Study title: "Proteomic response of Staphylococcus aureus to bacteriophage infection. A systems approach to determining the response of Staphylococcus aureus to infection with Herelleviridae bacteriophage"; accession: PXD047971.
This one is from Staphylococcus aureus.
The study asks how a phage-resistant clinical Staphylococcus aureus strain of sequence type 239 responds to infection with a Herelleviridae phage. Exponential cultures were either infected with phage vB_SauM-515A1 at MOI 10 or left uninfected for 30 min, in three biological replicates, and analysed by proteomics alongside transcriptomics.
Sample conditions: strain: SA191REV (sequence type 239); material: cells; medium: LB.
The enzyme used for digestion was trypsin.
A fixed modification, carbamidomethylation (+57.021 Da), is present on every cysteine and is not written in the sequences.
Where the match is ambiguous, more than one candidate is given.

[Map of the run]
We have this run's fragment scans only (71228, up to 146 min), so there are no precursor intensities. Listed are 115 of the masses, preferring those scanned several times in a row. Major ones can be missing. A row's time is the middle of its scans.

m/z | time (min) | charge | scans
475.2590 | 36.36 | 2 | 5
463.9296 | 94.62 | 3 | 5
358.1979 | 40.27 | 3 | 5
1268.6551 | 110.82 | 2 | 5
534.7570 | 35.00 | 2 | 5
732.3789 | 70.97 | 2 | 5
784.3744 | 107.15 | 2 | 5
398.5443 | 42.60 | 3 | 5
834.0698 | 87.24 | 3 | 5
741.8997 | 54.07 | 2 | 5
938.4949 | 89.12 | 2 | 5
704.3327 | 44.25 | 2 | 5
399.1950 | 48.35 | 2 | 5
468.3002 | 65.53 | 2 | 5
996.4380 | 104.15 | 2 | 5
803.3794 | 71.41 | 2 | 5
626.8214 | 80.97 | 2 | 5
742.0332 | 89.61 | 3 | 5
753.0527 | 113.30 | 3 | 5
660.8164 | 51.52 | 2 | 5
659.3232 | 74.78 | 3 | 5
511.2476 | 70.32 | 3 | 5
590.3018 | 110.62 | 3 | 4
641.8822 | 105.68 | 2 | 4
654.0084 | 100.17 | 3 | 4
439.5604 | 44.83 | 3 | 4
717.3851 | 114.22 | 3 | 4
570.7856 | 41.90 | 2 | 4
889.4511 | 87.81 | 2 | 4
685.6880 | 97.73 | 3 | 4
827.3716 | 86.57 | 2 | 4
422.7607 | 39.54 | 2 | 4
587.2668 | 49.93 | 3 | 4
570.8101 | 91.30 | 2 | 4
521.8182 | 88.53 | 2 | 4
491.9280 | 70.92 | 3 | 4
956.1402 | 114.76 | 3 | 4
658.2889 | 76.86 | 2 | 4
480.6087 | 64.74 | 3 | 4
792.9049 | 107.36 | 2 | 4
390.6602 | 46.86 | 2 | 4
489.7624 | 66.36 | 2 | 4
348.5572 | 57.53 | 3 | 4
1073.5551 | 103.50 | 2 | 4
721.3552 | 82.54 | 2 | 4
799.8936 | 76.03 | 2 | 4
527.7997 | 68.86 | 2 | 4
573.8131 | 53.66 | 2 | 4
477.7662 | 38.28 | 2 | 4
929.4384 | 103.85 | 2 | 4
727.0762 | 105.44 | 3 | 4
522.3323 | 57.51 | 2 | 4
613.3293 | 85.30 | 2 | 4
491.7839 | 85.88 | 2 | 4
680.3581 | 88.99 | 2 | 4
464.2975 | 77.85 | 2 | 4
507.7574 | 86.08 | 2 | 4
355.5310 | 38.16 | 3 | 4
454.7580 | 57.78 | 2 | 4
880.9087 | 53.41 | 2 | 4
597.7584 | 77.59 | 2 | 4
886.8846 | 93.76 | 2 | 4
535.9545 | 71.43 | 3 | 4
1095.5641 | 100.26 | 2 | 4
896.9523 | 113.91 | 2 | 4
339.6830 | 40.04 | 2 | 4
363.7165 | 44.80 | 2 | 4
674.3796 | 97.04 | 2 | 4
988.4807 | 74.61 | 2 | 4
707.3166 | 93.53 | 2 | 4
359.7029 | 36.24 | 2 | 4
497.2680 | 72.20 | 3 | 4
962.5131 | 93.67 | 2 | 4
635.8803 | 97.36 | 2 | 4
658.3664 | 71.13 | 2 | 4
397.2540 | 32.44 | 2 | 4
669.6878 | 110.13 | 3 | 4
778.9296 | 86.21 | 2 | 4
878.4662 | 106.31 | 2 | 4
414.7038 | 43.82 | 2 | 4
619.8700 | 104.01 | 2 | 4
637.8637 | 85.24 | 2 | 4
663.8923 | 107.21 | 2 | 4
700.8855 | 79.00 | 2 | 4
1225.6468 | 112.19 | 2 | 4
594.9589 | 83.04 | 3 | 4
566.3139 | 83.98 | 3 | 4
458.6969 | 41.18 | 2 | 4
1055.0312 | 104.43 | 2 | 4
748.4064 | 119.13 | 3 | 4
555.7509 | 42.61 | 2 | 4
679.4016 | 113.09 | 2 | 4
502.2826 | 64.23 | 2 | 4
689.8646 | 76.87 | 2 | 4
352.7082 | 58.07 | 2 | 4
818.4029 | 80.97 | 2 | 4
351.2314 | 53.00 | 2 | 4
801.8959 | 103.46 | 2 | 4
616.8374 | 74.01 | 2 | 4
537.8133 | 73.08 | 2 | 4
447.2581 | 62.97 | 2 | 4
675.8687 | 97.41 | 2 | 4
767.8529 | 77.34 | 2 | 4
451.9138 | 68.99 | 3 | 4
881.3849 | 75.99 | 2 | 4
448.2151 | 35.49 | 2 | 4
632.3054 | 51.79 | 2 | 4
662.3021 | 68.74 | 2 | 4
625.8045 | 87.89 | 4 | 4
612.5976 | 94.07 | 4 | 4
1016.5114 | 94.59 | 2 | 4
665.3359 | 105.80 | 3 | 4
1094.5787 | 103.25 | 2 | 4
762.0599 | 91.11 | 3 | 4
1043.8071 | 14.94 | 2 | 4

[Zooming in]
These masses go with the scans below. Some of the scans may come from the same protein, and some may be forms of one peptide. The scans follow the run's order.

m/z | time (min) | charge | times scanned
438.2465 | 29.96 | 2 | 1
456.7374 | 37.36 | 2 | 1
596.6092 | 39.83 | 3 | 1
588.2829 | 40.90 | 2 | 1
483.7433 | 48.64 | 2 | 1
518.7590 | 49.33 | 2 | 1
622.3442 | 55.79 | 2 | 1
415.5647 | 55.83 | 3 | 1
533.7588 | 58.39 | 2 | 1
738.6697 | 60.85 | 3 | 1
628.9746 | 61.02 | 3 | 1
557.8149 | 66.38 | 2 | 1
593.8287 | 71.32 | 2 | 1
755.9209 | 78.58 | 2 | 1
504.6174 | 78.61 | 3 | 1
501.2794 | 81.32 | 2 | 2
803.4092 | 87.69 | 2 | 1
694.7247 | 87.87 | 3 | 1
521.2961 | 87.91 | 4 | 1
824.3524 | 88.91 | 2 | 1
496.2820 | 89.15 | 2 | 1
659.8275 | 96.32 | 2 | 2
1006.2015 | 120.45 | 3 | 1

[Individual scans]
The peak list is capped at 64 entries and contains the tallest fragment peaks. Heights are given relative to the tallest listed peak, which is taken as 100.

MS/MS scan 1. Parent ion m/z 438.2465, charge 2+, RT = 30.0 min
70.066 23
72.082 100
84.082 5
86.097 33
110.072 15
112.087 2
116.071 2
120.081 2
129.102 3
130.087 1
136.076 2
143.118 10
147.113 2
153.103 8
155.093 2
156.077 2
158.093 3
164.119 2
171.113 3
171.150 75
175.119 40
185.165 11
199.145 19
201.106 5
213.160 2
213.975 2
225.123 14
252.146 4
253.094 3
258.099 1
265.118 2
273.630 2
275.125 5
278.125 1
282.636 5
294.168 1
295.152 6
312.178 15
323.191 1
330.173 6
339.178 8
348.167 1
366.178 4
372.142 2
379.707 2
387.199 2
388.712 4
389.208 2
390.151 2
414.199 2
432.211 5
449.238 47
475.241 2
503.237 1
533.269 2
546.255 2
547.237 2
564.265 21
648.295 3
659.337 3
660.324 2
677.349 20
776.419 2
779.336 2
Interpretation: VVIDHHR (99%)
Source protein: Cyclic-di-AMP phosphodiesterase (cdnD, A0A0U1MUE2)
Marked peaks:
72.082  immonium V
86.097  immonium L/I
110.072  immonium H
112.087  immonium R-NH3
158.093  y1-NH3
171.150  a2
175.119  y1
185.165  internal-VI-CO
199.145  b2
213.160  internal-VI
253.094  internal-DH
273.630  y4-H2O 2+
275.125  internal-HH
282.636  y4 2+
294.168  y2-H2O
295.152  y2-NH3
312.178  y2
330.173  y5-H2O 2+
339.178  y5 2+
366.178  internal-IDH
379.707  y6-H2O 2+
388.712  y6 2+
390.151  internal-DHH
432.211  y3-NH3
449.238  y3
503.237  internal-IDHH
546.255  y4-H2O
547.237  y4-NH3
564.265  y4
659.337  y5-H2O
660.324  y5-NH3
677.349  y5
776.419  y6

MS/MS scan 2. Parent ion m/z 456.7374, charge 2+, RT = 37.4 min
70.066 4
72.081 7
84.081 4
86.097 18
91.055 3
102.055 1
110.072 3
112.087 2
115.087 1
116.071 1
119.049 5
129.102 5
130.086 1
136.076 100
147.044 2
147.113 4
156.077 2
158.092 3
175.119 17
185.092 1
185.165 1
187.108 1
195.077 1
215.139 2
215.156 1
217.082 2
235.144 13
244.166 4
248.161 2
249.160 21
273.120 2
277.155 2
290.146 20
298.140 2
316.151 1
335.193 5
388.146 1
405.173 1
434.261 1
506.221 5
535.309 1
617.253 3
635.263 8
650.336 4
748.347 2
Interpretation: YVDTVSTK (99%)
Source protein: Uncharacterized protein (ACR79_02780, X5EHQ5)
Marked peaks:
72.081  immonium V
84.081  immonium K-NH3
129.102  y1-H2O
130.086  y1-NH3
136.076  immonium Y
147.113  y1
187.108  internal-VS
217.082  internal-DT
235.144  a2
248.161  y2
298.140  internal-VDT-H2O
316.151  internal-VDT
335.193  y3
434.261  y4
535.309  y5
650.336  y6
748.347  b7-H2O

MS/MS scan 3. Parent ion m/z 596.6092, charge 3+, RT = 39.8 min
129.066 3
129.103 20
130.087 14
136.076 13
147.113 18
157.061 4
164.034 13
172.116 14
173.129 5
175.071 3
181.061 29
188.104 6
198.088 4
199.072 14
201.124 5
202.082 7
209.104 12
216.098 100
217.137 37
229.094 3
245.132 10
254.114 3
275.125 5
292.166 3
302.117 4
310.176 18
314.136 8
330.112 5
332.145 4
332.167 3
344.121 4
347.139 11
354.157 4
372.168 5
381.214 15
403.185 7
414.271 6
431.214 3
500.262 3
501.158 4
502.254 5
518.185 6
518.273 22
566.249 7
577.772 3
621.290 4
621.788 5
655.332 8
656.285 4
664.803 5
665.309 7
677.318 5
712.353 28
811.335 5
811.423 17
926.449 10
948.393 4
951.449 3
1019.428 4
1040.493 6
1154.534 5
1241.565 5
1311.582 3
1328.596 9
Interpretation: SQMLSSNNDVGHHAYK (99%)
Source protein: Uncharacterized protein (ACR79_02780, X5EHQ5)
Marked peaks:
129.103  y1-H2O
130.087  y1-NH3
136.076  immonium Y
147.113  y1
157.061  internal-SS-H2O
173.129  internal-LS-CO
175.071  internal-SS
188.104  a2
198.088  b2-H2O
199.072  b2-NH3
201.124  internal-LS
202.082  internal-SN
209.104  internal-HA
216.098  b2
217.137  internal-ML-CO
229.094  internal-NN
245.132  internal-ML
275.125  internal-HH
292.166  y2-H2O
310.176  y2
330.112  b3-NH3
332.145  internal-GHH
332.167  internal-MLS
344.121  internal-NND
347.139  b3
372.168  internal-HAY
381.214  y3
403.185  internal-GHHA
431.214  internal-VGHH
500.262  y4-H2O
518.273  y4
577.772  y10 2+
621.290  y11 2+
621.788  y11 2+ M+1
655.332  y5
656.285  y12-NH3 2+
664.803  y12 2+
665.309  y12 2+ M+1
712.353  y6
811.423  y7
926.449  y8
1040.493  y9
1154.534  y10
1241.565  y11
1311.582  y12-NH3
1328.596  y12

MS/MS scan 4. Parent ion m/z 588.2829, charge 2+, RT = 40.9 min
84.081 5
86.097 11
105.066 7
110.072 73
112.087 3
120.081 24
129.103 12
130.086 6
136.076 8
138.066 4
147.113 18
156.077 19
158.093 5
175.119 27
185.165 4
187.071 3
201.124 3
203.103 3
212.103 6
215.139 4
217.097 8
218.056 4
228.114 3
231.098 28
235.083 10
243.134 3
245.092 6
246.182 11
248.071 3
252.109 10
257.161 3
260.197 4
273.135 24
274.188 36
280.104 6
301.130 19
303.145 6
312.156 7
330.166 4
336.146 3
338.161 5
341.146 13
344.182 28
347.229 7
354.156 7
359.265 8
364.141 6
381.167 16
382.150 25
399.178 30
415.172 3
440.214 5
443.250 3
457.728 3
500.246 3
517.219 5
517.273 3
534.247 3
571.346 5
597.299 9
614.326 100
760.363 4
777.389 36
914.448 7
Interpretation: FNHYPNEVR (99%)
Source protein: FAD-binding domain-containing protein (QU38_05310, A0AA40MJT8)
Marked peaks:
110.072  immonium H
112.087  immonium R-NH3
120.081  immonium F
136.076  immonium Y
158.093  y1-NH3
175.119  y1
212.103  internal-PN
245.092  b2-NH3
252.109  internal-NH
257.161  y2-NH3
273.135  internal-HY-CO
274.188  y2
301.130  internal-HY
341.146  internal-PNE
381.167  b3-H2O
382.150  b3-NH3
399.178  b3
415.172  internal-NHY
440.214  internal-PNEV
457.728  y7 2+
500.246  y4-NH3
517.273  y4
597.299  y5-NH3
614.326  y5
760.363  y6-NH3
777.389  y6
914.448  y7

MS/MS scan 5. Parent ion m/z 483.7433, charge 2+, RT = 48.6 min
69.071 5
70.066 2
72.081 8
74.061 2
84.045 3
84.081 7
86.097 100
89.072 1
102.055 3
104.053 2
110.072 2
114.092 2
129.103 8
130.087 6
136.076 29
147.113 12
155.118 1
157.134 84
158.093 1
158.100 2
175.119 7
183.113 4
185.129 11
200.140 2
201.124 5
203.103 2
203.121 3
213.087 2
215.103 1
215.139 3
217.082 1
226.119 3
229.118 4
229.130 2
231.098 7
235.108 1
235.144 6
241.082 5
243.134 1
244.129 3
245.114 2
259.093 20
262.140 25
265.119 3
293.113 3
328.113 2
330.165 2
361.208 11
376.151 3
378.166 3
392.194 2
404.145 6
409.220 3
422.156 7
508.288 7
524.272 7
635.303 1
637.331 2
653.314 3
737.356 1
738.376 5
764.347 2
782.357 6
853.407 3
Interpretation: IDTEVYAR (85%)
Source protein: Uncharacterized protein (ACR79_02780, X5EHQ5)
Marked peaks:
72.081  immonium V
74.061  immonium T
84.045  immonium E-H2O
86.097  immonium L/I
102.055  immonium E
136.076  immonium Y
158.093  y1-NH3
175.119  y1
201.124  a2
229.118  b2
229.130  y2-NH3
330.165  b3
392.194  y3-NH3
409.220  y3
508.288  y4
637.331  y5
738.376  y6
853.407  y7

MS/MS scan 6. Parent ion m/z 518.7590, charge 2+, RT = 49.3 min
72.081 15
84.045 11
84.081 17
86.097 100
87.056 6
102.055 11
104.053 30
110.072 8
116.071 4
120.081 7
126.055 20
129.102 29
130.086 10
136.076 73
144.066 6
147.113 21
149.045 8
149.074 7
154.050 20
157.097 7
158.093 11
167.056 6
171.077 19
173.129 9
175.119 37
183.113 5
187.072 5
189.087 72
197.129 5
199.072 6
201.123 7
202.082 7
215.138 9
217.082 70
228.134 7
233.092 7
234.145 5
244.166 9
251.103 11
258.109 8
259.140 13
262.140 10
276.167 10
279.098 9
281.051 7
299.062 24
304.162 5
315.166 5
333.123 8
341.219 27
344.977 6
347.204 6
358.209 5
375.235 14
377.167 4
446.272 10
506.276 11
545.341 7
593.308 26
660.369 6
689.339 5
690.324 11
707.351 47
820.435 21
Interpretation: SEINSMVTR (99%)
Source protein: Cyclic-di-AMP phosphodiesterase (cdnD, A0A0U1MUE2)
Marked peaks:
72.081  immonium V
84.045  immonium E-H2O
86.097  immonium L/I
87.056  immonium N
102.055  immonium E
104.053  immonium M
158.093  y1-NH3
173.129  internal-VT-CO
175.119  y1
183.113  internal-VT-H2O
189.087  a2
199.072  b2-H2O
201.123  internal-VT
202.082  internal-NS
217.082  b2
228.134  internal-IN
259.140  y2-NH3
276.167  y2
315.166  internal-INS
333.123  internal-NSM
358.209  y3-NH3
375.235  y3
506.276  y4
593.308  y5
689.339  y6-H2O
690.324  y6-NH3
707.351  y6
820.435  y7

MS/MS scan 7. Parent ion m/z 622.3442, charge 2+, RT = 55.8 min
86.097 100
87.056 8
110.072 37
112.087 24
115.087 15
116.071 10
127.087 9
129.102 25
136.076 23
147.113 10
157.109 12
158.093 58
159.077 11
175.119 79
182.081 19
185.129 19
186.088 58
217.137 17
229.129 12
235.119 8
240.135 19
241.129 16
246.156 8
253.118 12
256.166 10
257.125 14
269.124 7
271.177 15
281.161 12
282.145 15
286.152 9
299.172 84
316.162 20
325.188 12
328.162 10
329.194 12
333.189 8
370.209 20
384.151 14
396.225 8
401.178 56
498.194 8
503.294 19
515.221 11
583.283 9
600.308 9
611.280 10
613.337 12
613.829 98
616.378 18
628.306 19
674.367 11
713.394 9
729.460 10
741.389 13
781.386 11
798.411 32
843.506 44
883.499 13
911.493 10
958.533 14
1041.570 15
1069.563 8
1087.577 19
Interpretation: REDNLIGISAR (99%)
Source protein: Cyclic-di-AMP phosphodiesterase (cdnD, A0A0U1MUE2)
Marked peaks:
86.097  immonium L/I
87.056  immonium N
112.087  immonium R-NH3
157.109  y1-H2O
158.093  y1-NH3
159.077  internal-SA
175.119  y1
229.129  y2-NH3
246.156  y2
269.124  b2-NH3
286.152  b2
316.162  y3-NH3
333.189  y3
384.151  b3-NH3
401.178  b3
498.194  b4-NH3
503.294  y5
515.221  b4
600.308  a5
611.280  b5-NH3
613.337  p-H2O 2+
613.829  p-NH3 2+
616.378  y6
628.306  b5
713.394  a6
729.460  y7
741.389  b6
781.386  b7-NH3
798.411  b7
843.506  y8
883.499  a8
911.493  b8
958.533  y9
1041.570  a10
1069.563  b10
1087.577  y10

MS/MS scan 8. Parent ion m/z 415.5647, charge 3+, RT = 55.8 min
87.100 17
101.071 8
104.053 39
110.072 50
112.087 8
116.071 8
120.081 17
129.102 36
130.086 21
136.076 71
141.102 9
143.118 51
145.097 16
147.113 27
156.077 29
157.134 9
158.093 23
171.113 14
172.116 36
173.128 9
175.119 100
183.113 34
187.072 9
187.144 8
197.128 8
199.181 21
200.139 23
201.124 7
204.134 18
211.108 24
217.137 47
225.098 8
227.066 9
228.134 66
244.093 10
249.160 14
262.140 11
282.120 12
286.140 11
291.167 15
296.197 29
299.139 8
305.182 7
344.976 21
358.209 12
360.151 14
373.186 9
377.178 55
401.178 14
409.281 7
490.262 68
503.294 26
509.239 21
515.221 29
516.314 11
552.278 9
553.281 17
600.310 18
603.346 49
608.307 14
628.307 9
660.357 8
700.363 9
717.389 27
Interpretation: REDNLIGISAR via the M+1 peak (70%)
Source protein: Cyclic-di-AMP phosphodiesterase (cdnD, A0A0U1MUE2), if the peptide is right
Marked peaks:
112.087  immonium R-NH3
158.093  y1-NH3
175.119  y1
373.186  a3
401.178  b3
503.294  y5
515.221  b4
600.310  a5
628.307  b5

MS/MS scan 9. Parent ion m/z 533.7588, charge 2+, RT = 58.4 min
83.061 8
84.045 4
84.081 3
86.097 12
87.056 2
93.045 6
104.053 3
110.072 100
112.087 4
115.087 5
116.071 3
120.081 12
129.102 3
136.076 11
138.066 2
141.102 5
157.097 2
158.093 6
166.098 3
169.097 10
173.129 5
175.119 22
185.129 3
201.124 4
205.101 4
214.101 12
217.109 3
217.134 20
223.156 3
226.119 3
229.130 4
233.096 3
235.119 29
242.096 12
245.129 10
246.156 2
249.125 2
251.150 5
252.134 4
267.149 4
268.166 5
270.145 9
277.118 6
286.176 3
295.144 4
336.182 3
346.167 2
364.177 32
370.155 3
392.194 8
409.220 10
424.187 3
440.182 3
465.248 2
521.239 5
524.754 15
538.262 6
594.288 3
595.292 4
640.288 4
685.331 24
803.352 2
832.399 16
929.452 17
Interpretation: HPFFEYAR (99%)
Source protein: Uncharacterized protein (ACR79_02780, X5EHQ5)
Marked peaks:
84.045  immonium E-H2O
110.072  immonium H
112.087  immonium R-NH3
120.081  immonium F
136.076  immonium Y
158.093  y1-NH3
175.119  y1
217.109  b2-H2O
217.134  internal-PF-CO
229.130  y2-NH3
235.119  b2
245.129  internal-PF
246.156  y2
249.125  internal-FE-CO
267.149  internal-FF-CO
277.118  internal-FE
295.144  internal-FF
364.177  b3-H2O
392.194  y3-NH3
409.220  y3
424.187  internal-FFE
440.182  internal-FEY
521.239  y4-NH3
524.754  p-H2O 2+
538.262  y4
640.288  b5-H2O
685.331  y5
803.352  b6-H2O
832.399  y6
929.452  y7

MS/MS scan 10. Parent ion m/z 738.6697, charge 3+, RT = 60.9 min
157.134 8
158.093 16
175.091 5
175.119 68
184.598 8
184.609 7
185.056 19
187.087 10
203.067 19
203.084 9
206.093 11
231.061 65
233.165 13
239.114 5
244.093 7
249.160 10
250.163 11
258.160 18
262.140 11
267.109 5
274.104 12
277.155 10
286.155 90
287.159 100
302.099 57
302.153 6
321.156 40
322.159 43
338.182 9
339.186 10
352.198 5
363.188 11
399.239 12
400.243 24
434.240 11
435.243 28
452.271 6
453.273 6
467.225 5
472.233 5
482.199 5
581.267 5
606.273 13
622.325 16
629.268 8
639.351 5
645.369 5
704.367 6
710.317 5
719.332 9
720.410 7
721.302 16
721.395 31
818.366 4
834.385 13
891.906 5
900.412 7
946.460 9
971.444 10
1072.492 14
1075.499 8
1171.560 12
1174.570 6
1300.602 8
Interpretation: DDAIFTNHEVTHIDNETDK (99%)
Source protein: FAD-binding domain-containing protein (QU38_05310, A0AA40MJT8)
Marked peaks:
203.067  a2
231.061  b2
262.140  y2
274.104  a3
302.099  b3
338.182  internal-VTH
352.198  internal-THI
363.188  y3
467.225  internal-HEVT
482.199  internal-TNHE
606.273  y5
719.332  y12 2+
721.302  y6
818.366  y14-NH3 2+
834.385  y7
891.906  y15-NH3 2+
900.412  y15 2+
971.444  y8
1072.492  y9
1171.560  y10
1300.602  y11

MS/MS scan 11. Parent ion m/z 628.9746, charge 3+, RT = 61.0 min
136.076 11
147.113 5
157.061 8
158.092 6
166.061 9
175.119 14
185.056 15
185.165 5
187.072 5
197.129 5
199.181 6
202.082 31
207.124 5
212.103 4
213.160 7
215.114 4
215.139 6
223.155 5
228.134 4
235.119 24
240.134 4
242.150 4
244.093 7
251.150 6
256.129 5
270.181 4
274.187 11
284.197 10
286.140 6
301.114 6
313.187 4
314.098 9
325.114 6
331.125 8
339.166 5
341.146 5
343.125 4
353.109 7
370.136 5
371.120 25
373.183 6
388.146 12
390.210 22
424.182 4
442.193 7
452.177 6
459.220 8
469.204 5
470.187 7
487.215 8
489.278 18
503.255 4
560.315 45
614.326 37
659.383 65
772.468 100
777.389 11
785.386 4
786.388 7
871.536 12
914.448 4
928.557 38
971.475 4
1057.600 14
Compared with scan 4, this peptide measures about 709.35 Da heavier. Recurring here: that scan's y1, y2, y5, y6 and y7.
Interpretation: PHLQAYFNHYPNEVR (85%)
Source protein: FAD-binding domain-containing protein (QU38_05310, A0AA40MJT8)
Marked peaks:
136.076  immonium Y
158.092  y1-NH3
175.119  y1
207.124  a2
235.119  b2
274.187  y2
614.326  y5
777.389  y6
914.448  y7
971.475  b8

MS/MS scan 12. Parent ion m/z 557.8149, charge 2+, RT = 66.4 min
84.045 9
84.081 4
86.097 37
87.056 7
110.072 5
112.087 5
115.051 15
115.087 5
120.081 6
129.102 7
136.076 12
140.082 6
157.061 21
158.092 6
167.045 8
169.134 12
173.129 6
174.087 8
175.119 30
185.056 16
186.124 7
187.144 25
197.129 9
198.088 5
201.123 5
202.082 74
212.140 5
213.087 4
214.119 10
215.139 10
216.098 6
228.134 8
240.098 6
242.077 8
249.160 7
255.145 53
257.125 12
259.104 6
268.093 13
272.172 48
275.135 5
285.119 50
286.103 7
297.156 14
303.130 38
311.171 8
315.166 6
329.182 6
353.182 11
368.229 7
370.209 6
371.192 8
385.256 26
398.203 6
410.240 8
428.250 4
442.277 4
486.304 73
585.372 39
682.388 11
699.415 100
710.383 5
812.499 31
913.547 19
Interpretation: SNTLNVTLPR (99%)
Source protein: FAD-binding domain-containing protein (QU38_05310, A0AA40MJT8)
Marked peaks:
86.097  immonium L/I
87.056  immonium N
112.087  immonium R-NH3
158.092  y1-NH3
173.129  internal-VT-CO
174.087  a2
175.119  y1
185.056  b2-NH3
186.124  internal-NV-CO
187.144  internal-TL-CO
197.129  internal-TL-H2O
198.088  internal-NT-H2O
201.123  internal-VT
202.082  b2
214.119  internal-NV
215.139  internal-TL
216.098  internal-NT
228.134  internal-LN
255.145  y2-NH3
272.172  y2
275.135  a3
285.119  b3-H2O
286.103  b3-NH3
297.156  internal-NVT-H2O
303.130  b3
311.171  internal-NTL-H2O
315.166  internal-NVT
329.182  internal-NTL
368.229  y3-NH3
385.256  y3
398.203  b4-H2O
428.250  internal-TLNV
486.304  y4
585.372  y5
682.388  y6-NH3
699.415  y6
812.499  y7
913.547  y8

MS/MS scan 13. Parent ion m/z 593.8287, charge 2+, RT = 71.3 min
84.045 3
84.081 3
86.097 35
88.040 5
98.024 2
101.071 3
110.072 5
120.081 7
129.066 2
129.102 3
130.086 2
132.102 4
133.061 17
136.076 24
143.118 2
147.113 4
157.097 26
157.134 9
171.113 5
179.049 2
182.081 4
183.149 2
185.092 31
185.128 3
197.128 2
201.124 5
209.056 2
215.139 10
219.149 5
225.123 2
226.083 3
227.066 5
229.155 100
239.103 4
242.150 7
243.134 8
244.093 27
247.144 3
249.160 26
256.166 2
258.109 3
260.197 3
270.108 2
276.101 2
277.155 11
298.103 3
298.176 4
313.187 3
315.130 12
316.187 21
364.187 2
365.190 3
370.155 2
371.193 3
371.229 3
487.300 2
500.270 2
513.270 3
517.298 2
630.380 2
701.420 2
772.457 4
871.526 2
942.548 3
Interpretation: DQAVAALQELK via the M+1 peak (90%)
Marked peaks:
84.045  immonium E-H2O
84.081  immonium K-NH3
86.097  immonium L/I
88.040  a1
101.071  immonium Q
129.102  y1-H2O
130.086  y1-NH3
147.113  y1
226.083  b2-H2O
227.066  b2-NH3
242.150  internal-AVA
244.093  b2
256.166  internal-AAL
260.197  y2
298.103  b3-NH3
313.187  internal-ALQ
315.130  b3
371.193  internal-LQE
371.229  y3-H2O
500.270  y4-NH3
517.298  y4
630.380  y5
701.420  y6
772.457  y7
871.526  y8

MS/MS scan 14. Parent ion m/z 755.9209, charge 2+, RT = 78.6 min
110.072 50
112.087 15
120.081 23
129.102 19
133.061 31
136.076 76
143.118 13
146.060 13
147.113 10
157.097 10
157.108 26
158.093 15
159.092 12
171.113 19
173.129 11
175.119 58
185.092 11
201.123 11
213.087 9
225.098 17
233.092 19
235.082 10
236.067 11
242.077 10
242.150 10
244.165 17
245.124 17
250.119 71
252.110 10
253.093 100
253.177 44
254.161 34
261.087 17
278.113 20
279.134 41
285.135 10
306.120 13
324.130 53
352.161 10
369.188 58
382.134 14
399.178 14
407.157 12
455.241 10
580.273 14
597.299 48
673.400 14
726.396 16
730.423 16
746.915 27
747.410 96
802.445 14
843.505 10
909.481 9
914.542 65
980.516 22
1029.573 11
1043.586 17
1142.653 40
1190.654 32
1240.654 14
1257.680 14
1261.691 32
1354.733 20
Interpretation: RPDLDAIGAAIGVSR (99%)
Source protein: Cyclic-di-AMP phosphodiesterase (cdnD, A0A0U1MUE2)
Marked peaks:
112.087  immonium R-NH3
157.108  y1-H2O
158.093  y1-NH3
175.119  y1
242.150  internal-AIG
245.124  y2-NH3
254.161  b2
352.161  b3-NH3
369.188  b3
455.241  b9 2+
580.273  b5-NH3
597.299  b5
673.400  y7
730.423  y8
746.915  p-H2O 2+
747.410  p-NH3 2+
843.505  y9
909.481  b9
914.542  y10
980.516  b10
1029.573  y11
1142.653  y12
1240.654  y13-NH3
1257.680  y13
1354.733  y14

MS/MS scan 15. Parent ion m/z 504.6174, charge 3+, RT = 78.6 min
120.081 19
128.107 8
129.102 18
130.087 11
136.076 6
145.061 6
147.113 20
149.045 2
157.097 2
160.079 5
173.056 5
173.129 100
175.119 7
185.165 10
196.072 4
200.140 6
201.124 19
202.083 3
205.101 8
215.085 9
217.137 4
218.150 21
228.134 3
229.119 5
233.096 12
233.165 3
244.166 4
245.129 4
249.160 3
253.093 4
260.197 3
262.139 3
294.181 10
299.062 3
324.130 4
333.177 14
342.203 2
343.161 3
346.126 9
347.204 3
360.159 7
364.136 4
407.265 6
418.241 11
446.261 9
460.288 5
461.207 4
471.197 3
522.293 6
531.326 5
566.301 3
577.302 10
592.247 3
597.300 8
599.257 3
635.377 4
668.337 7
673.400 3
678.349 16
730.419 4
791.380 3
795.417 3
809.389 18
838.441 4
Interpretation: RPDLDAIGAAIGVSR via the M+1 peak (90%)
Source protein: Cyclic-di-AMP phosphodiesterase (cdnD, A0A0U1MUE2)
Marked peaks:
175.119  y1
418.241  y4
531.326  y5
597.300  b5
668.337  b6
673.400  y7
730.419  y8
838.441  b8

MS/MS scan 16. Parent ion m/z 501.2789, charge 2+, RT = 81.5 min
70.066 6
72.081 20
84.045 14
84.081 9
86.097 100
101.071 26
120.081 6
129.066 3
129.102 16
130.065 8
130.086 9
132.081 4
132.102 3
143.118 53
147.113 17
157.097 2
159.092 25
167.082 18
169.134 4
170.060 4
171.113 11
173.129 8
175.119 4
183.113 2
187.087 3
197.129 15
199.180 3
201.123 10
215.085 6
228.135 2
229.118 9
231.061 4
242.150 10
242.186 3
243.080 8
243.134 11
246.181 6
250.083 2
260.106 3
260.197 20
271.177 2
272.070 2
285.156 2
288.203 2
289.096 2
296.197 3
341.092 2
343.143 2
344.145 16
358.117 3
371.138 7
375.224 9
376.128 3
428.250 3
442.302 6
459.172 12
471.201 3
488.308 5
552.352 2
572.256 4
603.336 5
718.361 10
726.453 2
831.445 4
Interpretation: GLIDDIDLK (99%)
Source protein: FAD-binding domain-containing protein (QU38_05310, A0AA40MJT8)
Marked peaks:
84.081  immonium K-NH3
86.097  immonium L/I
129.102  y1-H2O
130.086  y1-NH3
143.118  a2
147.113  y1
171.113  b2
201.123  internal-ID-CO
229.118  internal-ID
231.061  internal-DD
242.186  y2-H2O
260.197  y2
344.145  internal-IDD
375.224  y3
459.172  internal-DDID
488.308  y4
603.336  y5
718.361  y6
831.445  y7

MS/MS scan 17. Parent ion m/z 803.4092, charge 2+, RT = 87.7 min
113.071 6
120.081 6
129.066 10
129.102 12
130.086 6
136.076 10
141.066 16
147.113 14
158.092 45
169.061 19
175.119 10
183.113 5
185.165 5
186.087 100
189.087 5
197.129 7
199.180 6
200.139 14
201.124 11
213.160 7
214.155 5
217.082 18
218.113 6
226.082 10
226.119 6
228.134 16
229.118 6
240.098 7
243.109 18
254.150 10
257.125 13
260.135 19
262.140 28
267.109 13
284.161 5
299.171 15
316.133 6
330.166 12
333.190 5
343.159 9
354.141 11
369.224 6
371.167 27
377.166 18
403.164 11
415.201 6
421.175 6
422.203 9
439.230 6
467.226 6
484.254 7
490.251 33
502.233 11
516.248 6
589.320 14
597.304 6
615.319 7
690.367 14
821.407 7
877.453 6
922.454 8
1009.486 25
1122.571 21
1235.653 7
Interpretation: NAGQILSTMTVLDDK (99%)
Source protein: FAD-binding domain-containing protein (QU38_05310, A0AA40MJT8)
Marked peaks:
129.066  internal-AG
129.102  y1-H2O
130.086  y1-NH3
147.113  y1
158.092  a2
169.061  b2-NH3
183.113  internal-LS-H2O
185.165  internal-VL-CO
186.087  b2
189.087  internal-ST
201.124  internal-LS
213.160  internal-VL
226.082  b3-NH3
229.118  internal-LD
243.109  b3
257.125  internal-AGQ
262.140  y2
299.171  internal-GQI
354.141  b4-NH3
371.167  b4
377.166  y3
421.175  internal-STMT
467.226  b5-NH3
484.254  b5
490.251  y4
589.320  y5
690.367  y6
821.407  y7
922.454  y8
1009.486  y9
1122.571  y10
1235.653  y11

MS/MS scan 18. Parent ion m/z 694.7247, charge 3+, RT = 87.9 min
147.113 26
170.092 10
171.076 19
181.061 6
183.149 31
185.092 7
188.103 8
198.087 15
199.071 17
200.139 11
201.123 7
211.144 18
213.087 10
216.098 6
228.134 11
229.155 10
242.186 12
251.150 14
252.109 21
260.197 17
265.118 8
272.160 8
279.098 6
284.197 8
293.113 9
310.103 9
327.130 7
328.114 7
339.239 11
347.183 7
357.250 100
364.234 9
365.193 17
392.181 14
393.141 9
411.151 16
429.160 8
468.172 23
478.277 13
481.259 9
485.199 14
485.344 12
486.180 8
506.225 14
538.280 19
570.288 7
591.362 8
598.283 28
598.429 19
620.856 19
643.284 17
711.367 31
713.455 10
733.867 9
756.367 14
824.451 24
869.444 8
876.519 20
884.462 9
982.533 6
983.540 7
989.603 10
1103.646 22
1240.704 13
Interpretation: QSETGILLHNIYDLKPLK (50%) or QSETGIILHNIYDLKPLK (50%)
The sequence fits with Ile and with Leu.
Source protein: FAD-binding domain-containing protein (QU38_05310, A0AA40MJT8)
Marked peaks under the best match:
147.113  y1
183.149  internal-PL-CO
188.103  a2
198.087  b2-H2O
199.071  b2-NH3
200.139  internal-NI-CO
211.144  internal-PL
216.098  b2
228.134  internal-NI
242.186  y2-H2O
251.150  internal-LH
252.109  internal-HN
260.197  y2
272.160  internal-TGI
279.098  internal-YD
284.197  internal-GIL
327.130  b3-H2O
328.114  b3-NH3
339.239  y3-H2O
357.250  y3
364.234  internal-LLH
365.193  internal-LHN
392.181  internal-IYD
429.160  b4-NH3
478.277  internal-LLHN
481.259  b9-H2O 2+
485.199  b5-H2O
485.344  y4
486.180  b5-NH3
506.225  internal-NIYD
538.280  b10-H2O 2+
598.283  b6-H2O
598.429  y5
620.856  y10 2+
711.367  b7-H2O
713.455  y6
733.867  b13-H2O 2+
824.451  b8-H2O
876.519  y7
989.603  y8
1103.646  y9
1240.704  y10

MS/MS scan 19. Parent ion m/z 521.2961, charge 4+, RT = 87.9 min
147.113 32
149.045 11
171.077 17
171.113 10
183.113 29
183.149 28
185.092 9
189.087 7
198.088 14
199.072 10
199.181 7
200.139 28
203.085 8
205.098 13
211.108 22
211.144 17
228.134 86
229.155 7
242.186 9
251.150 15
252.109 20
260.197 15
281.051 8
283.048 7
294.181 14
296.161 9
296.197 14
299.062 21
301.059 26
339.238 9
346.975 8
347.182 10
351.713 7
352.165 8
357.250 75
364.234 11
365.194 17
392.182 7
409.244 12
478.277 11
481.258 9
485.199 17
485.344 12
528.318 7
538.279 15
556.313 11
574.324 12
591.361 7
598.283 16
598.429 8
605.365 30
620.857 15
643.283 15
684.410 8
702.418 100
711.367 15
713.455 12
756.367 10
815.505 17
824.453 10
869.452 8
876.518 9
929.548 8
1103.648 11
Interpretation: QSETGILLHNIYDLKPLK (50%) or QSETGIILHNIYDLKPLK (50%)
The sequence fits with Ile and with Leu.
Source protein: FAD-binding domain-containing protein (QU38_05310, A0AA40MJT8)
Marked peaks under the best match:
147.113  y1
198.088  b2-H2O
199.072  b2-NH3
242.186  y2-H2O
260.197  y2
339.238  y3-H2O
357.250  y3
364.234  internal-LLH
365.194  internal-LHN
392.182  internal-IYD
478.277  internal-LLHN
481.258  b9-H2O 2+
485.199  b5-H2O
485.344  y4
538.279  b10-H2O 2+
598.283  b6-H2O
598.429  y5
620.857  y10 2+
711.367  b7-H2O
713.455  y6
824.453  b8-H2O
876.518  y7
1103.648  y9

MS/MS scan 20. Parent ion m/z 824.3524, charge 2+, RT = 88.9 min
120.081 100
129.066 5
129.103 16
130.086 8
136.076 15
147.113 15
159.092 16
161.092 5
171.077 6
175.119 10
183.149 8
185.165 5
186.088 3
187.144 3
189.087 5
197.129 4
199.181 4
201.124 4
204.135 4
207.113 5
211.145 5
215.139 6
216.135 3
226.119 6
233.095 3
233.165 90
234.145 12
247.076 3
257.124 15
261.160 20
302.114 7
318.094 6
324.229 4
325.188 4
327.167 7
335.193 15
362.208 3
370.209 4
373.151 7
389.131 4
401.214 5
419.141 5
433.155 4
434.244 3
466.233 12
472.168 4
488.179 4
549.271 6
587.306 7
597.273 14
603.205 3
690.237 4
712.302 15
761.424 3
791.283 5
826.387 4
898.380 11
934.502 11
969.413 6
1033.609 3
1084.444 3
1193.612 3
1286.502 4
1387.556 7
Interpretation: FITSDDAWDMMTSK (99%)
Source protein: Cyclic-di-AMP phosphodiesterase (cdnD, A0A0U1MUE2)
Marked peaks:
120.081  immonium F
129.103  y1-H2O
130.086  y1-NH3
147.113  y1
159.092  immonium W
161.092  internal-TS-CO
171.077  internal-TS-H2O
187.144  internal-IT-CO
189.087  internal-TS
197.129  internal-IT-H2O
215.139  internal-IT
216.135  y2-H2O
233.095  internal-MT
233.165  a2
234.145  y2
247.076  internal-DM
261.160  b2
302.114  internal-WD
318.094  internal-SDD
335.193  y3
362.208  b3
373.151  internal-DAW
389.131  internal-SDDA
419.141  internal-TSDD
433.155  internal-WDM
466.233  y4
488.179  internal-DDAW
597.273  y5
712.302  y6
898.380  y7
969.413  y8
1084.444  y9
1286.502  y11
1387.556  y12

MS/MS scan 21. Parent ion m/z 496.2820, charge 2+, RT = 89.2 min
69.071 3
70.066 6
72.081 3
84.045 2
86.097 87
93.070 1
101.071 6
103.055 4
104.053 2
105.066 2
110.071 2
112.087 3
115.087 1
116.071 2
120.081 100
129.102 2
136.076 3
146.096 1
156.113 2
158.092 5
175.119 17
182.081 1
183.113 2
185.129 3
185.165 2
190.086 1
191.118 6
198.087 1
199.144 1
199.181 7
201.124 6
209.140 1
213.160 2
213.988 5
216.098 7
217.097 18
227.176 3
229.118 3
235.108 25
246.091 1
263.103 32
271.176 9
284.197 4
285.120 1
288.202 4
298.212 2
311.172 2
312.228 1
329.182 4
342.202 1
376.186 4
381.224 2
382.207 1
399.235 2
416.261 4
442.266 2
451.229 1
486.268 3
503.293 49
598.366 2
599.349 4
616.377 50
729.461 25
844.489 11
Interpretation: FDILSQLR (99%)
Source protein: Cyclic-di-AMP phosphodiesterase (cdnD, A0A0U1MUE2)
Marked peaks:
84.045  immonium Q-NH3
86.097  immonium L/I
101.071  immonium Q
112.087  immonium R-NH3
120.081  immonium F
158.092  y1-NH3
175.119  y1
183.113  internal-LS-H2O
198.087  internal-SQ-H2O
199.181  internal-IL-CO
201.124  internal-LS
216.098  internal-SQ
227.176  internal-IL
229.118  internal-DI
235.108  a2
263.103  b2
271.176  y2-NH3
288.202  y2
311.172  internal-LSQ-H2O
329.182  internal-LSQ
342.202  internal-DIL
376.186  b3
399.235  y3-NH3
416.261  y3
442.266  internal-ILSQ
486.268  y4-NH3
503.293  y4
598.366  y5-H2O
599.349  y5-NH3
616.377  y5
729.461  y6
844.489  y7

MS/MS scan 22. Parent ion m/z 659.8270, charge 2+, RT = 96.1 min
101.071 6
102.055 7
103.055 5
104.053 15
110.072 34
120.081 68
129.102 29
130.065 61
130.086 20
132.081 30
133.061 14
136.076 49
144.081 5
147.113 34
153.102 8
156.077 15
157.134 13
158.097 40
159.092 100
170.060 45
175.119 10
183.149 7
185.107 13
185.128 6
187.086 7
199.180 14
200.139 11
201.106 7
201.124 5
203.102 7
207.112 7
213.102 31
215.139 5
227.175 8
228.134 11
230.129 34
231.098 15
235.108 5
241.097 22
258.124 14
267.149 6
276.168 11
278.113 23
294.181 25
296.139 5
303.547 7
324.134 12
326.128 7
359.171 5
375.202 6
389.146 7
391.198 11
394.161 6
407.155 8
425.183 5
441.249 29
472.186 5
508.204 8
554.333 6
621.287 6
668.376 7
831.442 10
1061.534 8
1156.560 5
Interpretation: WATEYNIFFK (99%)
Source protein: Cyclic-di-AMP phosphodiesterase (cdnD, A0A0U1MUE2)
Marked peaks:
102.055  immonium E
120.081  immonium F
129.102  y1-H2O
130.086  y1-NH3
136.076  immonium Y
147.113  y1
159.092  immonium W
230.129  a2
258.124  b2
294.181  y2
359.171  b3
375.202  internal-NIF
389.146  internal-EYN-H2O
391.198  internal-YNI
394.161  internal-TEY
407.155  internal-EYN
441.249  y3
508.204  internal-TEYN
554.333  y4
668.376  y5
831.442  y6
1061.534  y8

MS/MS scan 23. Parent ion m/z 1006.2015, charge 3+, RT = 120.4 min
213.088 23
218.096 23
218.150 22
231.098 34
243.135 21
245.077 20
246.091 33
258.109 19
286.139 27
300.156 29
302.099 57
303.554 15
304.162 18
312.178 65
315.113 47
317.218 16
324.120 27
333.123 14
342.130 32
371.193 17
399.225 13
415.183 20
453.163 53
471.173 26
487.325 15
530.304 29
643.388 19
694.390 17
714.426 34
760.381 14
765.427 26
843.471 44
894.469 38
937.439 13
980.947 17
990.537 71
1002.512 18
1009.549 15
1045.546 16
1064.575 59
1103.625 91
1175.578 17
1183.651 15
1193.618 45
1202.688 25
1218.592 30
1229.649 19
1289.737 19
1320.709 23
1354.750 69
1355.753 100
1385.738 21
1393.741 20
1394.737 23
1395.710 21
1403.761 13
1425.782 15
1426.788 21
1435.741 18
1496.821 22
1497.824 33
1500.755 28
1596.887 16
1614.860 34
Interpretation: IYHPVTVAQAADELLSLEGIEASYVVAR via the M+2 peak (90%)
Source protein: Cyclic-di-AMP phosphodiesterase (cdnD, A0A0U1MUE2)
Marked peaks:
694.390  y6
765.427  y7
894.469  y8
1009.549  b9
1064.575  y10
1193.618  y11
1393.741  y13
1394.737  y13 M+1

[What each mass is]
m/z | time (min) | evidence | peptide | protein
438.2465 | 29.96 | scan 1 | VVIDHHR | cdnD
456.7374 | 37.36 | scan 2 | YVDTVSTK | Uncharacterized protein (X5EHQ5)
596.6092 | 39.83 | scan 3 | SQMLSSNNDVGHHAYK | Uncharacterized protein (X5EHQ5)
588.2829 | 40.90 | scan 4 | FNHYPNEVR | FAD-binding domain-containing protein (A0AA40MJT8)
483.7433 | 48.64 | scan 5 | IDTEVYAR | Uncharacterized protein (X5EHQ5)
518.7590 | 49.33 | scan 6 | SEINSMVTR | cdnD
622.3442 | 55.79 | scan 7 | REDNLIGISAR | cdnD
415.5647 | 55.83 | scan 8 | REDNLIGISAR via the M+1 peak (uncertain) | cdnD, if the peptide is right
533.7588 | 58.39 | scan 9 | HPFFEYAR | Uncharacterized protein (X5EHQ5)
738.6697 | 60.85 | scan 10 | DDAIFTNHEVTHIDNETDK | FAD-binding domain-containing protein (A0AA40MJT8)
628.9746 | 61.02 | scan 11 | PHLQAYFNHYPNEVR | FAD-binding domain-containing protein (A0AA40MJT8)
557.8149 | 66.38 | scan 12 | SNTLNVTLPR | FAD-binding domain-containing protein (A0AA40MJT8)
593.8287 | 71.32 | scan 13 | DQAVAALQELK via the M+1 peak | -
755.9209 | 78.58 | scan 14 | RPDLDAIGAAIGVSR | cdnD
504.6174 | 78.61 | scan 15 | RPDLDAIGAAIGVSR via the M+1 peak | cdnD
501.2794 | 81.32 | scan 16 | GLIDDIDLK | FAD-binding domain-containing protein (A0AA40MJT8)
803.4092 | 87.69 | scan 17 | NAGQILSTMTVLDDK | FAD-binding domain-containing protein (A0AA40MJT8)
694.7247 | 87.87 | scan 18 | QSETGILLHNIYDLKPLK (I or L uncertain) | FAD-binding domain-containing protein (A0AA40MJT8)
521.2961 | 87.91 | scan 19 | QSETGILLHNIYDLKPLK (I or L uncertain) | FAD-binding domain-containing protein (A0AA40MJT8)
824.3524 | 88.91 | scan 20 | FITSDDAWDMMTSK | cdnD
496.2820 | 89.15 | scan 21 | FDILSQLR | cdnD
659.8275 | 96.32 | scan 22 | WATEYNIFFK | cdnD
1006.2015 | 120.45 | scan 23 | IYHPVTVAQAADELLSLEGIEASYVVAR via the M+2 peak | cdnD

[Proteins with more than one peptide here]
- Scans 1, 6, 7, 14, 15, 20, 21, 22 and 23: 8 peptides of Cyclic-di-AMP phosphodiesterase (cdnD, A0A0U1MUE2). These scans cover residues 202-210, 215-224, 248-255, 351-365, 404-417, 444-450 and 570-608 of its 661 residues. Scan 8 may belong here too.
- Scans 2, 3, 5 and 9: 4 peptides of Uncharacterized protein (ACR79_02780, X5EHQ5). These scans cover residues 29-36, 55-70, 104-111 and 246-253 of its 284 residues.
- Scans 4, 10, 11, 12, 16, 17, 18 and 19: 7 peptides of FAD-binding domain-containing protein (QU38_05310, A0AA40MJT8). These scans cover residues 63-77, 88-97, 110-128, 174-182, 228-242 and 248-265 of its 374 residues.